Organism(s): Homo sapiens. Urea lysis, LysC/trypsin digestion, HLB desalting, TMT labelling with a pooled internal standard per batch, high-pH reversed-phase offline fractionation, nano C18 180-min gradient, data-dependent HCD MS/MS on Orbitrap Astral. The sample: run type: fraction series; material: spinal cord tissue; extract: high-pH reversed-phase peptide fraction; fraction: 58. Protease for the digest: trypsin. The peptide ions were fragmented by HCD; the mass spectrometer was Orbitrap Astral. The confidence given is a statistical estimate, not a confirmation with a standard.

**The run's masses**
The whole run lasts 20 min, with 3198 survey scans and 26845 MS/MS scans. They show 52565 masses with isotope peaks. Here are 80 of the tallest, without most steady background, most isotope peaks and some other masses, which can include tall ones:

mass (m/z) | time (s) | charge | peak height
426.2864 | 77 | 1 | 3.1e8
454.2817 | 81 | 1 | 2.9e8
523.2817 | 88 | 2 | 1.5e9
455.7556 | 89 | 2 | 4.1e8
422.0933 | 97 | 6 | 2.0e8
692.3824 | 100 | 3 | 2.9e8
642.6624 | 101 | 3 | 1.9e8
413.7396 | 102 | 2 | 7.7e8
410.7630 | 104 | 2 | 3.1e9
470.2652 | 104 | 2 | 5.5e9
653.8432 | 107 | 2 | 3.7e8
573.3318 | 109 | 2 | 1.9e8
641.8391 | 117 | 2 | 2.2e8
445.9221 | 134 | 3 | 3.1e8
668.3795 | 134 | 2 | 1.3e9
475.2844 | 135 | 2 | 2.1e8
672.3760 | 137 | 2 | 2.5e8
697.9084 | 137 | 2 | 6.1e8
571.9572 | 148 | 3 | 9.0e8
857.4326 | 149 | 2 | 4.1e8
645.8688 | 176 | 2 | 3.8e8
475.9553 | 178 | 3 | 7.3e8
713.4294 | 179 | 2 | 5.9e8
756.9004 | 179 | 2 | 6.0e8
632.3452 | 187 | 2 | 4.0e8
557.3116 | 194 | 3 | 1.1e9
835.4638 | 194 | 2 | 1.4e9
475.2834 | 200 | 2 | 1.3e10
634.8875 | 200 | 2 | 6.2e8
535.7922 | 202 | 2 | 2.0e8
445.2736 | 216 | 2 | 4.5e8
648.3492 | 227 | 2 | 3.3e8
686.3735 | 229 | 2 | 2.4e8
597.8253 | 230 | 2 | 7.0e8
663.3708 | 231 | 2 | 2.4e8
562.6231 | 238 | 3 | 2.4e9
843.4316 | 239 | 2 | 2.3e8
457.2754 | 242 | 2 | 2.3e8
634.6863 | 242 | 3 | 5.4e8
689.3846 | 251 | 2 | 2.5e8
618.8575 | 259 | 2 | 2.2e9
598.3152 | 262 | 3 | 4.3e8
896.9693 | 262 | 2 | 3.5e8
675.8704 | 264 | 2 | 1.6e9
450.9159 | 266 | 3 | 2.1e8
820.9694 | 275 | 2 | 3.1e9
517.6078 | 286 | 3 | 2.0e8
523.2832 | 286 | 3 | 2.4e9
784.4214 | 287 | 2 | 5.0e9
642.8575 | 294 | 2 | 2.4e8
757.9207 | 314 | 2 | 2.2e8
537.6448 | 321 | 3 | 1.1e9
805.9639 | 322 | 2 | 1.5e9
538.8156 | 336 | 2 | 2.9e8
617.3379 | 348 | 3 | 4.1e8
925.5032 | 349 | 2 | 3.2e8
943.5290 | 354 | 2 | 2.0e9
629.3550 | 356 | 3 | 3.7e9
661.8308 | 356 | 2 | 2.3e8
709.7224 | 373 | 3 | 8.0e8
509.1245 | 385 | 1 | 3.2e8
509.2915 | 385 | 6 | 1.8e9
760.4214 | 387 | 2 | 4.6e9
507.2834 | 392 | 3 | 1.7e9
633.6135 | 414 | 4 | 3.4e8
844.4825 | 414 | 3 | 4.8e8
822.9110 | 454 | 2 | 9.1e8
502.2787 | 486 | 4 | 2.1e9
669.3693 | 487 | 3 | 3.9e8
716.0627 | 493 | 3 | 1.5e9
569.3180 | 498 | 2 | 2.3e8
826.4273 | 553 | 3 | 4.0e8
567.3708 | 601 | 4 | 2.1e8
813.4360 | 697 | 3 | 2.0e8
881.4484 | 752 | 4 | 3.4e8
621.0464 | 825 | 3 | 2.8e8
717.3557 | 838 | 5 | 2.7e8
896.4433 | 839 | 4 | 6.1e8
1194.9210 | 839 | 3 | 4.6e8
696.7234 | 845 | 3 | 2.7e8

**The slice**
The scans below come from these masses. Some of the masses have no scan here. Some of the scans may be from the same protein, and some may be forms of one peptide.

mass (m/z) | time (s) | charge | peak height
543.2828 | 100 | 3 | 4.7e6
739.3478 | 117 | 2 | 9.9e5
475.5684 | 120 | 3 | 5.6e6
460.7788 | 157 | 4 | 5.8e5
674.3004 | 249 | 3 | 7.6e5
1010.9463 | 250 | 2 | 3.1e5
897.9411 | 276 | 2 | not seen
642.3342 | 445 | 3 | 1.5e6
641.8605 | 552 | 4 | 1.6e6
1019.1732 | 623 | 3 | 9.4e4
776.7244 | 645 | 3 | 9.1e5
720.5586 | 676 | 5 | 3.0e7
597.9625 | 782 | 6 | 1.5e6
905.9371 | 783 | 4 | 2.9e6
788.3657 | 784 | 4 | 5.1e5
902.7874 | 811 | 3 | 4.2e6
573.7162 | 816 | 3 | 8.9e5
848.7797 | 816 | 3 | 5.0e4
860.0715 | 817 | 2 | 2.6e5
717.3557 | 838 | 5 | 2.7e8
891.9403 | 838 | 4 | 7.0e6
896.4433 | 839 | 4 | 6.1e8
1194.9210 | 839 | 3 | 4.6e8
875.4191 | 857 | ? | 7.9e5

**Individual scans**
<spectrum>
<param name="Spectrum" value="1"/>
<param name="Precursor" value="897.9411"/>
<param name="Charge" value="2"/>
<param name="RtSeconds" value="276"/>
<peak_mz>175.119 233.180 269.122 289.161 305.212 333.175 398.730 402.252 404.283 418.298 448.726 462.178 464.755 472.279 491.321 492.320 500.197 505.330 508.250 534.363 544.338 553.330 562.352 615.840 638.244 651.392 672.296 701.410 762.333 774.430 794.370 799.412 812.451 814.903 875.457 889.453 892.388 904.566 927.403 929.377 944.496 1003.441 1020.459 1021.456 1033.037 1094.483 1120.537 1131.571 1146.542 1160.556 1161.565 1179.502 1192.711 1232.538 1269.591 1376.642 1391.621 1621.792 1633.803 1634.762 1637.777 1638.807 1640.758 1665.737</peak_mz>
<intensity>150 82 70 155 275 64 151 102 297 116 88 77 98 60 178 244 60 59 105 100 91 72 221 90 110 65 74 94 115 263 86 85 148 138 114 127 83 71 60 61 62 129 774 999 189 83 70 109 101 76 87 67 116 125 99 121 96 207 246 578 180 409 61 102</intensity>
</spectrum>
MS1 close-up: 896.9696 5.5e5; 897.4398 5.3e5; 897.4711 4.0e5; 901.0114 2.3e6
Annotated peaks: 175.119 [y(1)]; 305.212 [whole tag]; 404.283 [b(1)]; 491.321 [b(2)]; 508.250 [y(4)]; 534.363 [a(3)]; 544.338 [b(3)-H2O]; 562.352 [b(3)]; 774.430 [b(5)]; 1003.441 [y(9)-NH3]; 1020.459 [y(9)]; 1021.456 [y(9) 13C]; 1232.538 [y(11)]
Sequences that fit:
  (+304.21)-VSAPDGPC(+57.02)PTGFER at M+1 70%
  another sequence or form 30%

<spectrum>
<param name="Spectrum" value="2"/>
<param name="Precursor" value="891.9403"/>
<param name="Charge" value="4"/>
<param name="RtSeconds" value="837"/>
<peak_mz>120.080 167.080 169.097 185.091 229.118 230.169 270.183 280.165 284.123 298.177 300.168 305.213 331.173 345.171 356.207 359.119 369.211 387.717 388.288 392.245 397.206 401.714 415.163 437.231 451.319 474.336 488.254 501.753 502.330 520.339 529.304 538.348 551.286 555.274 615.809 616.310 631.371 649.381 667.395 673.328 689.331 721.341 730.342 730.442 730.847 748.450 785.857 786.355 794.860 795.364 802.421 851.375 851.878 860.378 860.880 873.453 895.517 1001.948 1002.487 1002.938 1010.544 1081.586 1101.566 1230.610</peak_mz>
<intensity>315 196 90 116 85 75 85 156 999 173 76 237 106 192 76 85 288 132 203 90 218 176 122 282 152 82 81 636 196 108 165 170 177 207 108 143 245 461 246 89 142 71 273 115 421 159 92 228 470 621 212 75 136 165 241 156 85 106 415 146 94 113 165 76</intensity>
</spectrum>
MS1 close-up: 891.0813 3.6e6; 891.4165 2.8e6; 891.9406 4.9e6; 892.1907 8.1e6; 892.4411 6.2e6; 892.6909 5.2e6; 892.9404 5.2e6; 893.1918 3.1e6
Annotated peaks: 120.080 [imm F]; 167.080 [internal PS-H2O]; 169.097 [internal PA]; 185.091 [internal PS]; 229.118 [internal EV]; 280.165 [internal LPS-H2O]; 284.123 [internal PAD]; 298.177 [internal LPS]; 305.213 [whole tag]; 345.171 [b(3)++]; 359.119 [internal END]; 369.211 [internal PSLA]; 392.245 [b(1)]; 397.206 [internal PADL]; 401.714 [b(4)++]; 415.163 [internal MPAD]; 437.231 [b(5)++]; 451.319 [y(1)]; 501.753 [b(6)++]; 520.339 [y(2)-H2O]; 529.304 [b(2)]; 538.348 [y(2)]; 551.286 [b(7)++]; 555.274 [internal PSLAAD]; 615.809 [b(8)++]; 616.310 [b(8)++ 13C]; 631.371 [y(3)-H2O]; 649.381 [y(3)]; 689.331 [b(3)]; 721.341 [b(10)-H2O++]; 730.342 [b(10)++]; 730.442 [y(4)-H2O]; 730.847 [b(10)++ 13C]; 748.450 [y(4)]; 785.857 [b(11)-H2O++]; 786.355 [b(11)-NH3++]; 794.860 [b(11)++]; 795.364 [b(11)++ 13C]; 802.421 [b(4)]; 851.375 [b(12)-H2O++]; 851.878 [b(12)-NH3++]; 860.378 [b(12)++]; 860.880 [b(12)++ 13C]; 873.453 [b(5)]; 895.517 [y(5)]; 1001.948 [b(15)++]; 1002.487 [b(6)]; 1010.544 [y(6)]; 1081.586 [y(7)]; 1101.566 [b(7)]; 1230.610 [b(8)]
Sequences that fit:
  (+304.21)-SHC(+57.02)IAEVENDEMPADLPSLAADFVE(-18.01)SK(+304.21) 65%
  (+304.21)-SHC(+57.02)IAEVENDEMPADLPSLAADFVES(-18.01)K(+304.21) 20%
Positional isomers that this scan does not fully resolve.

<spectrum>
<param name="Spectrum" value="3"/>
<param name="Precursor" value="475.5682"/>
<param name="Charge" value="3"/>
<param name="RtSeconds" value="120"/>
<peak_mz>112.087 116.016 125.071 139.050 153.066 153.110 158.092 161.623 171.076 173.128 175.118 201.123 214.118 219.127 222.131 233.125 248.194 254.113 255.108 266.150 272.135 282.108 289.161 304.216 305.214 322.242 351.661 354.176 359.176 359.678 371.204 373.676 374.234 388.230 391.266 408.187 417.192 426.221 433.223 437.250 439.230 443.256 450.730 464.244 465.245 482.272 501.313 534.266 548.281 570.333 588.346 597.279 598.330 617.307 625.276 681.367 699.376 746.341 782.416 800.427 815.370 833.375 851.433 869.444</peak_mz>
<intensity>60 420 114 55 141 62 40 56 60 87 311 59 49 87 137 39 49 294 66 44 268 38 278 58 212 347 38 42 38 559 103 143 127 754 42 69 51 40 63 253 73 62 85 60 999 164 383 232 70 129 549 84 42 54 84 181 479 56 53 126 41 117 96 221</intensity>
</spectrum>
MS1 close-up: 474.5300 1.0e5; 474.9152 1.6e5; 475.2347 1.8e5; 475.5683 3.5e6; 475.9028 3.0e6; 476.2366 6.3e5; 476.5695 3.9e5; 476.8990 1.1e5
Annotated peaks: 112.087 [imm R-NH3]; 158.092 [y(1)-NH3]; 173.128 [internal SL-CO]; 175.118 [y(1)]; 201.123 [internal SL]; 214.118 [internal VN]; 272.135 [y(2)-NH3]; 289.161 [y(2)]; 305.214 [whole tag]; 371.204 [y(3)-NH3]; 388.230 [y(3)]; 437.250 [a(1)]; 465.245 [b(1)]; 501.313 [y(4)]; 570.333 [y(5)-H2O]; 588.346 [y(5)]; 597.279 [a(2)]; 625.276 [b(2)]; 681.367 [y(6)-H2O]; 699.376 [y(6)]; 782.416 [y(7)-H2O]; 800.427 [y(7)]
Sequences that fit:
  (+304.21)-C(+57.02)C(+57.02)TE(-18.01)SLVNR 80%
  (+304.21)-C(+57.02)C(+57.02)TES(-18.01)LVNR 5%
Positional isomers that this scan does not fully resolve.

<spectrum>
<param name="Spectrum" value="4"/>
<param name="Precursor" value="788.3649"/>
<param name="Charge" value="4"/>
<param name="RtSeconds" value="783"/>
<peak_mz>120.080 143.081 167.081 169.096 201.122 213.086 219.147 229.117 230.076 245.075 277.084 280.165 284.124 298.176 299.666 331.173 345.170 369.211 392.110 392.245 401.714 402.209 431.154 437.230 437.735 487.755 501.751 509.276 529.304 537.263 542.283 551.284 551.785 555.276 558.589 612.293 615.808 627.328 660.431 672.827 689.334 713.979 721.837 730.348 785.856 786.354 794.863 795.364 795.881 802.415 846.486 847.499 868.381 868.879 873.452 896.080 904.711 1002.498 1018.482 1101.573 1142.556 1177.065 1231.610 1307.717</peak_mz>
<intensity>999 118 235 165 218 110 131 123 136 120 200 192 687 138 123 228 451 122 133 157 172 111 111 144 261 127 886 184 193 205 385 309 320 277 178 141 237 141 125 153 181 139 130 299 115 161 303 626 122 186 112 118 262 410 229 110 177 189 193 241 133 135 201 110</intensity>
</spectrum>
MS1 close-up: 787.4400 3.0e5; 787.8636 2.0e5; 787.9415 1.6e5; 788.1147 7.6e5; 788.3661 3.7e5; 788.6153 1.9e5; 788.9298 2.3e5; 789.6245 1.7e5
Annotated peaks: 120.080 [imm F]; 143.081 [internal AA]; 169.096 [internal PA]; 201.122 [internal SL]; 229.117 [internal EV]; 230.076 [internal ND]; 245.075 [internal DE]; 280.165 [internal LPS-H2O]; 284.124 [internal PAD]; 298.176 [internal LPS]; 345.170 [b(3)++]; 369.211 [internal PSLA]; 392.245 [b(1)]; 401.714 [b(4)++]; 437.230 [b(5)++]; 501.751 [b(6)++]; 529.304 [b(2)]; 542.283 [b(7)-H2O++]; 551.284 [b(7)++]; 551.785 [b(7)++ 13C]; 555.276 [internal PSLAAD]; 615.808 [b(8)++]; 672.827 [b(9)++]; 689.334 [b(3)]; 721.837 [b(10)-NH3++]; 730.348 [b(10)++]; 785.856 [b(11)-H2O++]; 786.354 [b(11)-NH3++]; 794.863 [b(11)++]; 802.415 [b(4)]; 873.452 [b(5)]; 1002.498 [b(6)]; 1101.573 [b(7)]
Sequences that fit:
  (+304.21)-SHC(+57.02)IAEVENDEMPADLPSLAADFVES 90%

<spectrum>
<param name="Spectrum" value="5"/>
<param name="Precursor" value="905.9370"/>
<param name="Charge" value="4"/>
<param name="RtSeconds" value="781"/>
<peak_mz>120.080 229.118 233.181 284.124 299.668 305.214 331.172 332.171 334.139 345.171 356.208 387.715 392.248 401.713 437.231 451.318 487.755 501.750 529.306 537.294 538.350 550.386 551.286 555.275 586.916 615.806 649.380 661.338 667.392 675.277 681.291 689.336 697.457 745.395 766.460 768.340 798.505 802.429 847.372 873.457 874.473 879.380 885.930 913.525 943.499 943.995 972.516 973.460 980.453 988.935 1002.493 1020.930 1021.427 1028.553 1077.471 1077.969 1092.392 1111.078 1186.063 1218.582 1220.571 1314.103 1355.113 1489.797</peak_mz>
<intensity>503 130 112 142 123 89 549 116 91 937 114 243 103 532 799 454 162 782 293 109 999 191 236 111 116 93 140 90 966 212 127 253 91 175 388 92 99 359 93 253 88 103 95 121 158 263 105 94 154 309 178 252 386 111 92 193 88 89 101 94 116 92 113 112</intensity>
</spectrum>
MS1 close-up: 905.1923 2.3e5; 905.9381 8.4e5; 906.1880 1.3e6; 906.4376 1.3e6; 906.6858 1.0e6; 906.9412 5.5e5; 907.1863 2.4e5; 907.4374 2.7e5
Compared with scan 4, this peptide measures about 470.29 Da heavier. Shared peaks include that scan's b(4), b(4)++, b(5), b(5)++, b(6), b(6)++, b(7)++ and b(8)++.
Annotated peaks: 120.080 [imm F]; 229.118 [internal EV]; 284.124 [internal PAD]; 305.214 [whole tag]; 334.139 [internal ADF]; 345.171 [b(3)++]; 392.248 [b(1)]; 401.713 [b(4)++]; 437.231 [b(5)++]; 451.318 [y(1)]; 501.750 [b(6)++]; 529.306 [b(2)]; 538.350 [y(2)]; 551.286 [b(7)++]; 555.275 [internal PSLAAD]; 615.806 [b(8)++]; 649.380 [y(3)-H2O]; 661.338 [a(3)]; 667.392 [y(3)]; 689.336 [b(3)]; 766.460 [y(4)]; 802.429 [b(4)]; 873.457 [b(5)]; 879.380 [b(12)++]; 913.525 [y(5)]; 1002.493 [b(6)]; 1020.930 [b(15)++]; 1021.427 [b(15)++ 13C]; 1028.553 [y(6)]; 1077.471 [b(16)++]; 1077.969 [b(16)++ 13C]
Sequences that fit:
  (+304.21)-SHC(+57.02)IAEVENDEM(+15.99)PADLPSLAADFVESK(+304.21) with a sodium ion in place of a proton (+21.982 Da); the site is not settled 80%
  (+304.21)-SHC(+57.02)IAEVENDEMP(+15.99)ADLPSLAADFVESK(+304.21) and a sodium ion in place of a proton (+21.982 Da), position not fixed by the fragments 10%
Positional isomers that this scan does not fully resolve.

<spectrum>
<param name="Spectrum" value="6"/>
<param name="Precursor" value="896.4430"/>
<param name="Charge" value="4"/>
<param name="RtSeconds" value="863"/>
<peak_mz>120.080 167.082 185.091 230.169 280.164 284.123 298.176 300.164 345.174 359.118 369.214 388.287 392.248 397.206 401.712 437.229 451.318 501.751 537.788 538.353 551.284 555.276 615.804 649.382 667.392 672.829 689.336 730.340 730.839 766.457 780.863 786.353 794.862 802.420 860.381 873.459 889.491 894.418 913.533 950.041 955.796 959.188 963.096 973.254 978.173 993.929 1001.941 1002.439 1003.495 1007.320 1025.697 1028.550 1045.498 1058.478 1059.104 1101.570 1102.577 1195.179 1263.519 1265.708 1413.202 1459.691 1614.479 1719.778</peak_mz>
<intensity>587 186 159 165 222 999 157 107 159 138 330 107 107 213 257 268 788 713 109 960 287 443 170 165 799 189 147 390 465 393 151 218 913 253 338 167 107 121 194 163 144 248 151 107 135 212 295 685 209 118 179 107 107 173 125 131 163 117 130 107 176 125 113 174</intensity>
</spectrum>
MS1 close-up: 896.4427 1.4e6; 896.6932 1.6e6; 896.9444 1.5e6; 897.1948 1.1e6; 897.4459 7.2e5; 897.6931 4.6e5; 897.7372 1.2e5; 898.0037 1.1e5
Against scan 4, the neutral mass is about 432.31 Da heavier. Shared peaks include that scan's b(5)++, b(6)++, b(7), b(7)++, b(8)++, b(9)++, b(10)++ and b(11)++.
Annotated peaks: 120.080 [imm F]; 167.082 [internal PS-H2O]; 185.091 [internal PS]; 280.164 [internal LPS-H2O]; 284.123 [internal PAD]; 298.176 [internal LPS]; 345.174 [b(3)++]; 359.118 [internal END]; 369.214 [internal PSLA]; 392.248 [b(1)]; 397.206 [internal PADL]; 401.712 [b(4)++]; 437.229 [b(5)++]; 451.318 [y(1)]; 501.751 [b(6)++]; 538.353 [y(2)]; 551.284 [b(7)++]; 555.276 [internal PSLAAD]; 615.804 [b(8)++]; 649.382 [y(3)-H2O]; 667.392 [y(3)]; 672.829 [b(9)++]; 689.336 [b(3)]; 730.340 [b(10)++]; 730.839 [b(10)++ 13C]; 766.457 [y(4)]; 786.353 [b(11)-NH3++]; 794.862 [b(11)++]; 802.420 [b(4)]; 860.381 [b(12)++]; 873.459 [b(5)]; 913.533 [y(5)]; 1001.941 [b(15)++]; 1002.439 [b(15)++ 13C]; 1028.550 [y(6)]; 1058.478 [b(16)++]; 1101.570 [b(7)]; 1102.577 [b(7) 13C]; 1265.708 [y(9)-H2O]; 1459.691 [b(10)]; 1719.778 [b(12)]
Sequences that fit:
  (+304.21)-SHC(+57.02)IAEVENDEMPADLPSLAADFVESK(+304.21) 99%

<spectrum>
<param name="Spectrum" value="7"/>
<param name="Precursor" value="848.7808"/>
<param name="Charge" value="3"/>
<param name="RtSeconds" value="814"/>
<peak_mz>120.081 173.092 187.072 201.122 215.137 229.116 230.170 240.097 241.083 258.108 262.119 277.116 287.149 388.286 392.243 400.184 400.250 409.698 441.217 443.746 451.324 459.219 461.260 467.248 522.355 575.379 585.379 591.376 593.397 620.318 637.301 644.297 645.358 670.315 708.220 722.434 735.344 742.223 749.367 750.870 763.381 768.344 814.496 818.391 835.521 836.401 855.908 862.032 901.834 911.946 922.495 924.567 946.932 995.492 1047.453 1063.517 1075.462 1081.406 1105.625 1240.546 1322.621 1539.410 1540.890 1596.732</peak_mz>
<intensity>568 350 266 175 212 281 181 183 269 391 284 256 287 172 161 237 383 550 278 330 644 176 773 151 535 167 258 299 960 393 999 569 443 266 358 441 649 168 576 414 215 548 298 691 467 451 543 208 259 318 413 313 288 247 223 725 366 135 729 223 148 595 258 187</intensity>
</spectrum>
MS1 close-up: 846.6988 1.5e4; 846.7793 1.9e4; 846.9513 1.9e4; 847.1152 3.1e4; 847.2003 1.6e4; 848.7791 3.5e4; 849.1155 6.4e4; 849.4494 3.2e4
Annotated peaks: 120.081 [imm F]; 451.324 [y(1)]; 522.355 [y(2)]; 593.397 [y(3)]; 620.318 [b(3)]; 722.434 [y(4)]; 749.367 [b(4)]; 818.391 [b(5)-H2O]; 835.521 [y(5)]; 836.401 [b(5)]; 1063.517 [b(7)]; 1322.621 [b(9)-NH3]; 1596.732 [b(11)]
Sequences that fit:
  (+304.21)-EADESLNFEEQILEAAK(+304.21) 99%

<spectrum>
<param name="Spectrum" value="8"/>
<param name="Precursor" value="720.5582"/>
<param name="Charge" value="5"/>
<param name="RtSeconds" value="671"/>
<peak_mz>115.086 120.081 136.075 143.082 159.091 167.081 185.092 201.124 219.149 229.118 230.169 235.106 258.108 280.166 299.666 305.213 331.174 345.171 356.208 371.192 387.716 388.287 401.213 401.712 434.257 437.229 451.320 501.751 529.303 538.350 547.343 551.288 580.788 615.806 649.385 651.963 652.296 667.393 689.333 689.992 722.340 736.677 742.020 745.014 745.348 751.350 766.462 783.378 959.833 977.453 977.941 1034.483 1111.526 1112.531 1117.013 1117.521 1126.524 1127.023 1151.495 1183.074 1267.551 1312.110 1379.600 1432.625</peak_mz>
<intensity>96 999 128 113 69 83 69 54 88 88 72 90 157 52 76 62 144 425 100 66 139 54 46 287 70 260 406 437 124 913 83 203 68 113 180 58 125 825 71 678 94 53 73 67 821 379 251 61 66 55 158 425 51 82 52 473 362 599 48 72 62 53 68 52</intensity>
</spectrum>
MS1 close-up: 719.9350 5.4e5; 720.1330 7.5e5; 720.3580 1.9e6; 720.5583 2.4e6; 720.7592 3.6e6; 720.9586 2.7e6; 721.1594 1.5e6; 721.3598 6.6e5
Relative to scan 6, the neutral mass is about 16.01 Da heavier. Shared peaks include scan 6's b(5)++, b(6)++, b(7)++, b(8)++, y(1), y(2), y(3) and y(4).
Annotated peaks: 115.086 [internal AA-CO]; 120.081 [imm F]; 143.082 [internal AA]; 167.081 [internal PS-H2O]; 185.092 [internal PS]; 201.124 [internal SL]; 229.118 [internal EV]; 258.108 [internal AAD]; 305.213 [whole tag]; 345.171 [b(3)++]; 371.192 [internal LAAD]; 401.712 [b(4)++]; 437.229 [b(5)++]; 451.320 [y(1)]; 501.751 [b(6)++]; 529.303 [b(2)]; 538.350 [y(2)]; 551.288 [b(7)++]; 615.806 [b(8)++]; 649.385 [y(3)-H2O]; 667.393 [y(3)]; 689.333 [b(3)]; 766.462 [y(4)]
Sequences that fit:
  (+304.21)-SHC(+57.02)IAEVENDEM(+15.99)PADLPSLAADFVESK(+304.21) 90%

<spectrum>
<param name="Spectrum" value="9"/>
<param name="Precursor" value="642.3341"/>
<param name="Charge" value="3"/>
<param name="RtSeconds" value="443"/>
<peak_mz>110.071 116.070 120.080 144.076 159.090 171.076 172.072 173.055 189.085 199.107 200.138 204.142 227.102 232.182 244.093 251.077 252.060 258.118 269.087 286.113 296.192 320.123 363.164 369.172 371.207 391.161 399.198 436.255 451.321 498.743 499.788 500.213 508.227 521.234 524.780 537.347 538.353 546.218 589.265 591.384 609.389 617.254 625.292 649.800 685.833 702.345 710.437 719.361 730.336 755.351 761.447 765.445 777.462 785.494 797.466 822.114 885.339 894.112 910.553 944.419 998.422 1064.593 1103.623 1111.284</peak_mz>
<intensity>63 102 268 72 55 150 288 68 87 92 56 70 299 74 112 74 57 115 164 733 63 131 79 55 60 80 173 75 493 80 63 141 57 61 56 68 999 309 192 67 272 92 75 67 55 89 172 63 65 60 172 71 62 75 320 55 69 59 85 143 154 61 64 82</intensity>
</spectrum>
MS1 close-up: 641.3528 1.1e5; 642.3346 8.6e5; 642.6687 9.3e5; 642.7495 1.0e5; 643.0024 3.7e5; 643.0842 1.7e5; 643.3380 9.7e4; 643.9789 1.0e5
Annotated peaks: 120.080 [imm F]; 144.076 [a(2)]; 171.076 [internal ST-H2O]; 172.072 [b(2)]; 173.055 [internal GD]; 189.085 [internal ST]; 199.107 [internal PE-CO]; 227.102 [internal PE]; 244.093 [internal GDA]; 258.118 [a(3)]; 269.087 [b(3)-NH3]; 286.113 [b(3)]; 296.192 [y(3)-H2O++]; 320.123 [internal FGD]; 371.207 [a(4)]; 391.161 [internal FGDA]; 399.198 [b(4)]; 451.321 [y(1)]; 538.353 [y(2)]; 546.218 [internal PEFGD]; 591.384 [y(3)-H2O]; 609.389 [y(3)]; 617.254 [internal PEFGDA]; 625.292 [b(6)]; 710.437 [y(4)]; 797.466 [y(5)]; 910.553 [y(6)]; 944.419 [b(9)]; 998.422 [b(10)-NH3]
Sequences that fit:
  NGNLPEFGDAISTASK(+304.21) 99%

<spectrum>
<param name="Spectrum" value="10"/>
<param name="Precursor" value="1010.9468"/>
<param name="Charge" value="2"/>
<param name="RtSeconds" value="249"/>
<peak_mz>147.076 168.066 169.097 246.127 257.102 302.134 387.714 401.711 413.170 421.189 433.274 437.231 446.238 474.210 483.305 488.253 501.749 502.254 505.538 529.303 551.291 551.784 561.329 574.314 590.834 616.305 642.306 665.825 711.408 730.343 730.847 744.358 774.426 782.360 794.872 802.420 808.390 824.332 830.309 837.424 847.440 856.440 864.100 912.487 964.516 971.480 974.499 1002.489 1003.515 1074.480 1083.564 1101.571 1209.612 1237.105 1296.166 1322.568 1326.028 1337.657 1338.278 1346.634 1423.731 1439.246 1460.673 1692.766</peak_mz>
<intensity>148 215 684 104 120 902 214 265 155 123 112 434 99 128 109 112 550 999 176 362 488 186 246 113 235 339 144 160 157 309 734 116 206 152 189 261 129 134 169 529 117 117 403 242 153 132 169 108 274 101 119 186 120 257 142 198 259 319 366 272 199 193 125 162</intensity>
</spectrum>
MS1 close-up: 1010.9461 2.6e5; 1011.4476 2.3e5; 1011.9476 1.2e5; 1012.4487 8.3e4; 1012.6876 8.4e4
Relative to scan 4, this peptide measures about 1129.55 Da lighter. Shared peaks include that scan's b(2), b(4), b(6), b(7), b(7)++, b(10)++ and b(11)++.
Annotated peaks: 302.134 [y(3)]; 529.303 [b(2)]; 551.291 [b(7)++]; 730.343 [b(10)++]; 774.426 [a(4)]; 794.872 [b(11)++]; 802.420 [b(4)]; 974.499 [a(6)]; 1002.489 [b(6)]; 1083.564 [b(7)-H2O]; 1101.571 [b(7)]
Sequences that fit:
  (+304.21)-SHC(+57.02)IAEVENDEMPAD 99%

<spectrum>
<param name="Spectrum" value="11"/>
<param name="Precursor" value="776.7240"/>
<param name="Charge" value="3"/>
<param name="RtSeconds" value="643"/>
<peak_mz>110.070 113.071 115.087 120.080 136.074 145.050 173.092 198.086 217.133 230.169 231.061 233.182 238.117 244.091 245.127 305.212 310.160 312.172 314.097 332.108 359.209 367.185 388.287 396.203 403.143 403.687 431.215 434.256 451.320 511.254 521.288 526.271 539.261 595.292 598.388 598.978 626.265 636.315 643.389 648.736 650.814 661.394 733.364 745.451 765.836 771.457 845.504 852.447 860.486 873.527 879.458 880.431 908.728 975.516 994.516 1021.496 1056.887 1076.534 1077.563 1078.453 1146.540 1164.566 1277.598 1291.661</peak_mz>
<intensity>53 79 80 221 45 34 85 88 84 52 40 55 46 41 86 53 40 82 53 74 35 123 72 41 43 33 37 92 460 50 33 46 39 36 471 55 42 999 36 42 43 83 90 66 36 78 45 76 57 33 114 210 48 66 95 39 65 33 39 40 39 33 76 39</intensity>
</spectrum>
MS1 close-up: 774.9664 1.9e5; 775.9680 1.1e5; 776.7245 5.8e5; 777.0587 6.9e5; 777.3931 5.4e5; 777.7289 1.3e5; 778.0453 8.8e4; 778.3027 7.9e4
Annotated peaks: 120.080 [imm F]; 173.092 [internal AT]; 217.133 [internal PF-CO]; 231.061 [internal DD]; 245.127 [internal PF]; 305.212 [whole tag]; 314.097 [internal TDD-H2O]; 332.108 [internal TDD]; 403.143 [internal ATDD]; 434.256 [b(1)]; 451.320 [y(1)]; 521.288 [b(2)]; 598.388 [y(2)]; 636.315 [b(3)]; 733.364 [b(4)]; 745.451 [y(3)]; 852.447 [a(5)]; 860.486 [y(4)]; 880.431 [b(5)]; 975.516 [y(5)]; 1076.534 [b(7)-NH3]; 1291.661 [y(9)]
Sequences that fit:
  (+304.21)-ESDPFRGSATDDFFK(+304.21) at M+1 90%

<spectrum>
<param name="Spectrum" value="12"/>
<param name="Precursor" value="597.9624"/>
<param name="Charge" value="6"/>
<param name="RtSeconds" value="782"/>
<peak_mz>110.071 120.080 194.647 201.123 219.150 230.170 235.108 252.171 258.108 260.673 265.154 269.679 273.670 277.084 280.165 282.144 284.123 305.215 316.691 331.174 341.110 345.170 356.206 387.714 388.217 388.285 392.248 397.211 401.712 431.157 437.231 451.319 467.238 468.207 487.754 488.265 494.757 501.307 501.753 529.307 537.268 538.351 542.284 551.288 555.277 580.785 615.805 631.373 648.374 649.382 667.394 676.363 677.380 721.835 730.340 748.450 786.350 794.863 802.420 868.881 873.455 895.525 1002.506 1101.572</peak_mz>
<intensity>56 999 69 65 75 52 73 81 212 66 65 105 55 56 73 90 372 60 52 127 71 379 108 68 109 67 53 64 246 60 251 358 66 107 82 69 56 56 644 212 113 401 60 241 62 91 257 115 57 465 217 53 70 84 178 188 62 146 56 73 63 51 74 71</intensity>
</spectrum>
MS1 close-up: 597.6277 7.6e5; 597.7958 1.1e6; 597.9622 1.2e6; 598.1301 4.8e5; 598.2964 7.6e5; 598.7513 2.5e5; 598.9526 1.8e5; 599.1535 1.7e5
The same neutral mass as scan 6, in a different charge state. Recurring here: scan 6's b(7), b(7)++, b(8)++, b(10)++, b(11)++, y(1), y(2) and y(3).
Annotated peaks: 110.071 [imm H]; 120.080 [imm F]; 201.123 [internal SL]; 258.108 [internal AAD]; 260.673 [y(2)-H2O++]; 265.154 [b(2)++]; 269.679 [y(2)++]; 284.123 [internal PAD]; 305.215 [whole tag]; 345.170 [b(3)++]; 392.248 [b(1)]; 401.712 [b(4)++]; 437.231 [b(5)++]; 451.319 [y(1)]; 501.307 [a(2)]; 501.753 [b(6)++]; 529.307 [b(2)]; 538.351 [y(2)]; 542.284 [b(7)-H2O++]; 551.288 [b(7)++]; 555.277 [internal PSLAAD]; 615.805 [b(8)++]; 649.382 [y(3)-H2O]; 667.394 [y(3)]; 721.835 [b(10)-NH3++]; 730.340 [b(10)++]; 748.450 [y(4)-H2O]; 786.350 [b(11)-NH3++]; 794.863 [b(11)++]; 802.420 [b(4)]; 873.455 [b(5)]; 895.525 [y(5)-H2O]; 1002.506 [b(6)]; 1101.572 [b(7)]
Sequences that fit:
  (+304.21)-SHC(+57.02)IAEVENDEMPADLPSLAADFVESK(+304.21) 99%

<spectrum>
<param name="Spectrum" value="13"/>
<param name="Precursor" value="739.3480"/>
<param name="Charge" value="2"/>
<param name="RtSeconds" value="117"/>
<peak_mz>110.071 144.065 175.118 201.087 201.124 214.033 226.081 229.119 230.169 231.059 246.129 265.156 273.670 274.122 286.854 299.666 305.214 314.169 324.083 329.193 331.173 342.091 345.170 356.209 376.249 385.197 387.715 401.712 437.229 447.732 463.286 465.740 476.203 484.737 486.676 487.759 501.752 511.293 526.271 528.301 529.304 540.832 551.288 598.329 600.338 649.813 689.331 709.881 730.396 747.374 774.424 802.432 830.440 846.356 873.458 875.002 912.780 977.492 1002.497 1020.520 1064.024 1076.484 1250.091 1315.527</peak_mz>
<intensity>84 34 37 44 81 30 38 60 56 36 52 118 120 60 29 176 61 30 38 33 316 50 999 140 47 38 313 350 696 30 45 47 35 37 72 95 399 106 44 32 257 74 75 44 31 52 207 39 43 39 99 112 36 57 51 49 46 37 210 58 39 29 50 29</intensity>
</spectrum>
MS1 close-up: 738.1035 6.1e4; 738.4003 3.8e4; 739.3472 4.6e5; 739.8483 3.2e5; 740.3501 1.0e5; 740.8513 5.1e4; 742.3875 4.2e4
Compared with scan 10, this peptide measures about 543.20 Da lighter. The peaks in common include that scan's b(2), b(4), b(6) and b(7)++.
Annotated peaks: 110.071 [imm H]; 231.059 [y(2)-NH3]; 305.214 [whole tag]; 314.169 [internal IAE]; 437.229 [b(5)++]; 476.203 [y(4)]; 501.752 [b(6)++]; 511.293 [b(2)-H2O]; 529.304 [b(2)]; 551.288 [b(7)++]; 689.331 [b(3)]; 774.424 [a(4)]; 802.432 [b(4)]; 873.458 [b(5)]; 1002.497 [b(6)]
Sequences that fit:
  (+304.21)-SHC(+57.02)IAEVEND 99%

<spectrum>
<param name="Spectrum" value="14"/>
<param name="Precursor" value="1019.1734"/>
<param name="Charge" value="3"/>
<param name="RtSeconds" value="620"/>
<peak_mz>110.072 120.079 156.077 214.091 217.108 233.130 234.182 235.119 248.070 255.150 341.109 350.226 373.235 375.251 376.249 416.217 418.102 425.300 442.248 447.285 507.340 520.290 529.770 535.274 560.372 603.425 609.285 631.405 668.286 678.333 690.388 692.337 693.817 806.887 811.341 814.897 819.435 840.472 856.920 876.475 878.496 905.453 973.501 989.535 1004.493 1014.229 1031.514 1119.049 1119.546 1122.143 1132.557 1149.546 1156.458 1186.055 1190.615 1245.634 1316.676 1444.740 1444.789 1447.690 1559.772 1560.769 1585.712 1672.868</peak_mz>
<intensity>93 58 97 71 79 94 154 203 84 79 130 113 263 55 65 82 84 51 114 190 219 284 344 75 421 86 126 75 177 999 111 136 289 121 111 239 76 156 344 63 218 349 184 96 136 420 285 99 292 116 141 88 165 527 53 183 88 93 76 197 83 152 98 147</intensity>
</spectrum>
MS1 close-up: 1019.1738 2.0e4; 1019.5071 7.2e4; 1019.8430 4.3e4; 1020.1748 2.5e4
Annotated peaks: 110.072 [imm H]; 120.079 [imm F]; 376.249 [b(1)]; 447.285 [b(2)]; 520.290 [y(4)]; 560.372 [b(3)]; 609.285 [internal PDEGLP]; 631.405 [b(4)]; 690.388 [y(6)]; 692.337 [b(10)++]; 819.435 [y(7)]; 905.453 [y(16)++]; 989.535 [b(7)]; 1004.493 [b(16)-NH3++]; 1031.514 [y(9)]; 1119.049 [b(18)++]; 1132.557 [y(10)]; 1149.546 [b(8)]; 1245.634 [y(11)]; 1316.676 [y(12)]; 1444.740 [y(13)]; 1559.772 [y(14)]; 1560.769 [y(14) 13C]; 1672.868 [y(15)]
Sequences that fit:
  (+304.21)-AALANEDC(+57.02)PHIDQALTPDEGLPFTR 99%

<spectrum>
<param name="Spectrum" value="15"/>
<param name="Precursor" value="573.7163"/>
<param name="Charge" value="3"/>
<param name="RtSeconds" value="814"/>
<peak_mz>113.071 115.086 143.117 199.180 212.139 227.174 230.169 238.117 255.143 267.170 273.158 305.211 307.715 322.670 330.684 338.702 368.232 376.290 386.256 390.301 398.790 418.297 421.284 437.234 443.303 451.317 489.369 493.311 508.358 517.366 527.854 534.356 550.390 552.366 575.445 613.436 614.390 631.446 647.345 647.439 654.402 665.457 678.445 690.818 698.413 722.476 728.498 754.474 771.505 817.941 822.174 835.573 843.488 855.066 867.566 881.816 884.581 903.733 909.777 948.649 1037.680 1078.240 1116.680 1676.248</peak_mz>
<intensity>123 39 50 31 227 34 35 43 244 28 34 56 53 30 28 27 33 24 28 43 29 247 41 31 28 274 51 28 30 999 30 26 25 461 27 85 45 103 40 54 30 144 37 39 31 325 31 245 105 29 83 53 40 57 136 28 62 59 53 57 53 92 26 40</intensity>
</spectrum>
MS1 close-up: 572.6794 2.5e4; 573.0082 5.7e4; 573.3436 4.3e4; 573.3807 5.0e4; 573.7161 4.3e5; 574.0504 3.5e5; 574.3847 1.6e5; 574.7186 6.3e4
Annotated peaks: 199.180 [internal LL-CO]; 227.174 [internal LL]; 255.143 [internal PR(+0.98)]; 368.232 [internal PR(+0.98)L]; 386.256 [b(4)++]; 390.301 [a(1)]; 418.297 [b(1)]; 451.317 [y(1)]; 489.369 [a(2)]; 517.366 [b(2)]; 527.854 [b(7)++]; 534.356 [y(2)-H2O]; 552.366 [y(2)]; 647.439 [y(3)-H2O]; 665.457 [y(3)]; 722.476 [y(4)]; 754.474 [b(4)-NH3]; 771.505 [b(4)]; 835.573 [y(5)]; 867.566 [b(5)-NH3]; 884.581 [b(5)]; 948.649 [y(6)]; 1037.680 [b(7)-NH3]
Sequences that fit:
  (+304.21)-LVPR(+0.98)LLGITK(+304.21) 90%

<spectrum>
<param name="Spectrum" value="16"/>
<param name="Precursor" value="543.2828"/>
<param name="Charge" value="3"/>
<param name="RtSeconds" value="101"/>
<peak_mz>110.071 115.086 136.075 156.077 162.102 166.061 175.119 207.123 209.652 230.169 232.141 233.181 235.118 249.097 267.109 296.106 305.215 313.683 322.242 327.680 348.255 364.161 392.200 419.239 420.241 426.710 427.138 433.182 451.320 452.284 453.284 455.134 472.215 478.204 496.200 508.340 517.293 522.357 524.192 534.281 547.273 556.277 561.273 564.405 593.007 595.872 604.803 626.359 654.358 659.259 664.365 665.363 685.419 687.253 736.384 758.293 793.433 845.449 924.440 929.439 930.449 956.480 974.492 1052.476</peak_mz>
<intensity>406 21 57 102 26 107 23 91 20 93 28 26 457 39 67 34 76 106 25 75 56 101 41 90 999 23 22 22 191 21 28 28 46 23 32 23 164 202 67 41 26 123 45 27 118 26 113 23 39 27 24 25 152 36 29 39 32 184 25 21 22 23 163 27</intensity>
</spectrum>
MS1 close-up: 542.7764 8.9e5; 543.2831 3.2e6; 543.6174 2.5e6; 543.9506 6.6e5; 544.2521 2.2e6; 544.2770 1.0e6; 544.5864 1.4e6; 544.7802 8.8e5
Annotated peaks: 110.071 [imm H]; 136.075 [imm Y]; 207.123 [internal PH-CO]; 235.118 [internal PH]; 249.097 [internal HE-H2O]; 267.109 [internal HE]; 305.215 [whole tag]; 327.680 [b(3)++]; 364.161 [internal PHE]; 392.200 [b(4)++]; 420.241 [b(1)]; 427.138 [internal HEC(+57.02)]; 451.320 [y(1)]; 472.215 [b(5)++]; 517.293 [b(2)]; 522.357 [y(2)]; 524.192 [internal PHEC(+57.02)]; 547.273 [y(6)-H2O++]; 556.277 [y(6)++]; 604.803 [y(7)++]; 626.359 [a(3)]; 654.358 [b(3)]; 685.419 [y(3)]; 687.253 [internal PHEC(+57.02)Y]; 758.293 [internal PHEC(+57.02)YA]; 845.449 [y(4)]; 956.480 [y(5)-H2O]; 974.492 [y(5)]
Sequences that fit:
  (+304.21)-DPHEC(+57.02)YAK(+304.21) 99%

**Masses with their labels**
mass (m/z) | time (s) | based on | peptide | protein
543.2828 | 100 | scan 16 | (+304.21)-DPHEC(+57.02)YAK(+304.21) | ALB
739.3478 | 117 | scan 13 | (+304.21)-SHC(+57.02)IAEVEND | ALB
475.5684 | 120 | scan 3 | (+304.21)-C(+57.02)C(+57.02)TE(-18.01)SLVNR (site uncertain) | ALB
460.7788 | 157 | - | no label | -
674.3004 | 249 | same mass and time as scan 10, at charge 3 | (+304.21)-SHC(+57.02)IAEVENDEMPAD | ALB
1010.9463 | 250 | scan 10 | (+304.21)-SHC(+57.02)IAEVENDEMPAD | ALB
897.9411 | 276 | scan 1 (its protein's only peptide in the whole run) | (+304.21)-VSAPDGPC(+57.02)PTGFER at M+1 (uncertain) | LTBP4 (or a close relative), if the peptide is right (rests on one peptide)
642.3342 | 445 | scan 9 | NGNLPEFGDAISTASK(+304.21) | TLN1
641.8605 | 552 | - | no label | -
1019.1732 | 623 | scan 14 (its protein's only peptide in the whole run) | (+304.21)-AALANEDC(+57.02)PHIDQALTPDEGLPFTR | KCNC1 (rests on one peptide)
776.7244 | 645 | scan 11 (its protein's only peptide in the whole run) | (+304.21)-ESDPFRGSATDDFFK(+304.21) at M+1 | EPS15L1 (rests on one peptide)
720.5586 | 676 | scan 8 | (+304.21)-SHC(+57.02)IAEVENDEM(+15.99)PADLPSLAADFVESK(+304.21) | ALB
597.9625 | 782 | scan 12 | (+304.21)-SHC(+57.02)IAEVENDEMPADLPSLAADFVESK(+304.21) | ALB
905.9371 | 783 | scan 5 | (+304.21)-SHC(+57.02)IAEVENDEM(+15.99)PADLPSLAADFVESK(+304.21) plus a sodium ion in place of a proton (+21.982 Da), site not determined (site uncertain) | ALB
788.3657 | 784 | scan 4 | (+304.21)-SHC(+57.02)IAEVENDEMPADLPSLAADFVES | ALB
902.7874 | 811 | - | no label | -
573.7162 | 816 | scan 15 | (+304.21)-LVPR(+0.98)LLGITK(+304.21) | TLN1 (or a close relative)
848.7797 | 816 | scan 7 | (+304.21)-EADESLNFEEQILEAAK(+304.21) | TLN1
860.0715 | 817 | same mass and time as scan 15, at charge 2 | (+304.21)-LVPR(+0.98)LLGITK(+304.21) | TLN1 (or a close relative)
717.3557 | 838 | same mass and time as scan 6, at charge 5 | (+304.21)-SHC(+57.02)IAEVENDEMPADLPSLAADFVESK(+304.21) | ALB
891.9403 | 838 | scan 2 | (+304.21)-SHC(+57.02)IAEVENDEMPADLPSLAADFVE(-18.01)SK(+304.21) (site uncertain) | ALB
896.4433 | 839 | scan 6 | (+304.21)-SHC(+57.02)IAEVENDEMPADLPSLAADFVESK(+304.21) | ALB
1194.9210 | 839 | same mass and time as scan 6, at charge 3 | (+304.21)-SHC(+57.02)IAEVENDEMPADLPSLAADFVESK(+304.21) | ALB
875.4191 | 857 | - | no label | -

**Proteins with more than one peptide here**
- Scans 2, 3, 4, 5, 6, 8, 10, 12, 13 and 16: 6 peptides of Albumin (ALB, P02768). These scans cover residues 311-337, 389-396 and 500-508 of its 609 residues.
- Scans 7, 9 and 15: 3 peptides of Talin-1 (TLN1, Q9Y490). These scans cover residues 325-334, 1416-1431 and 2334-2350 of its 2541 residues. 1 of the peptides could also come from a close relative.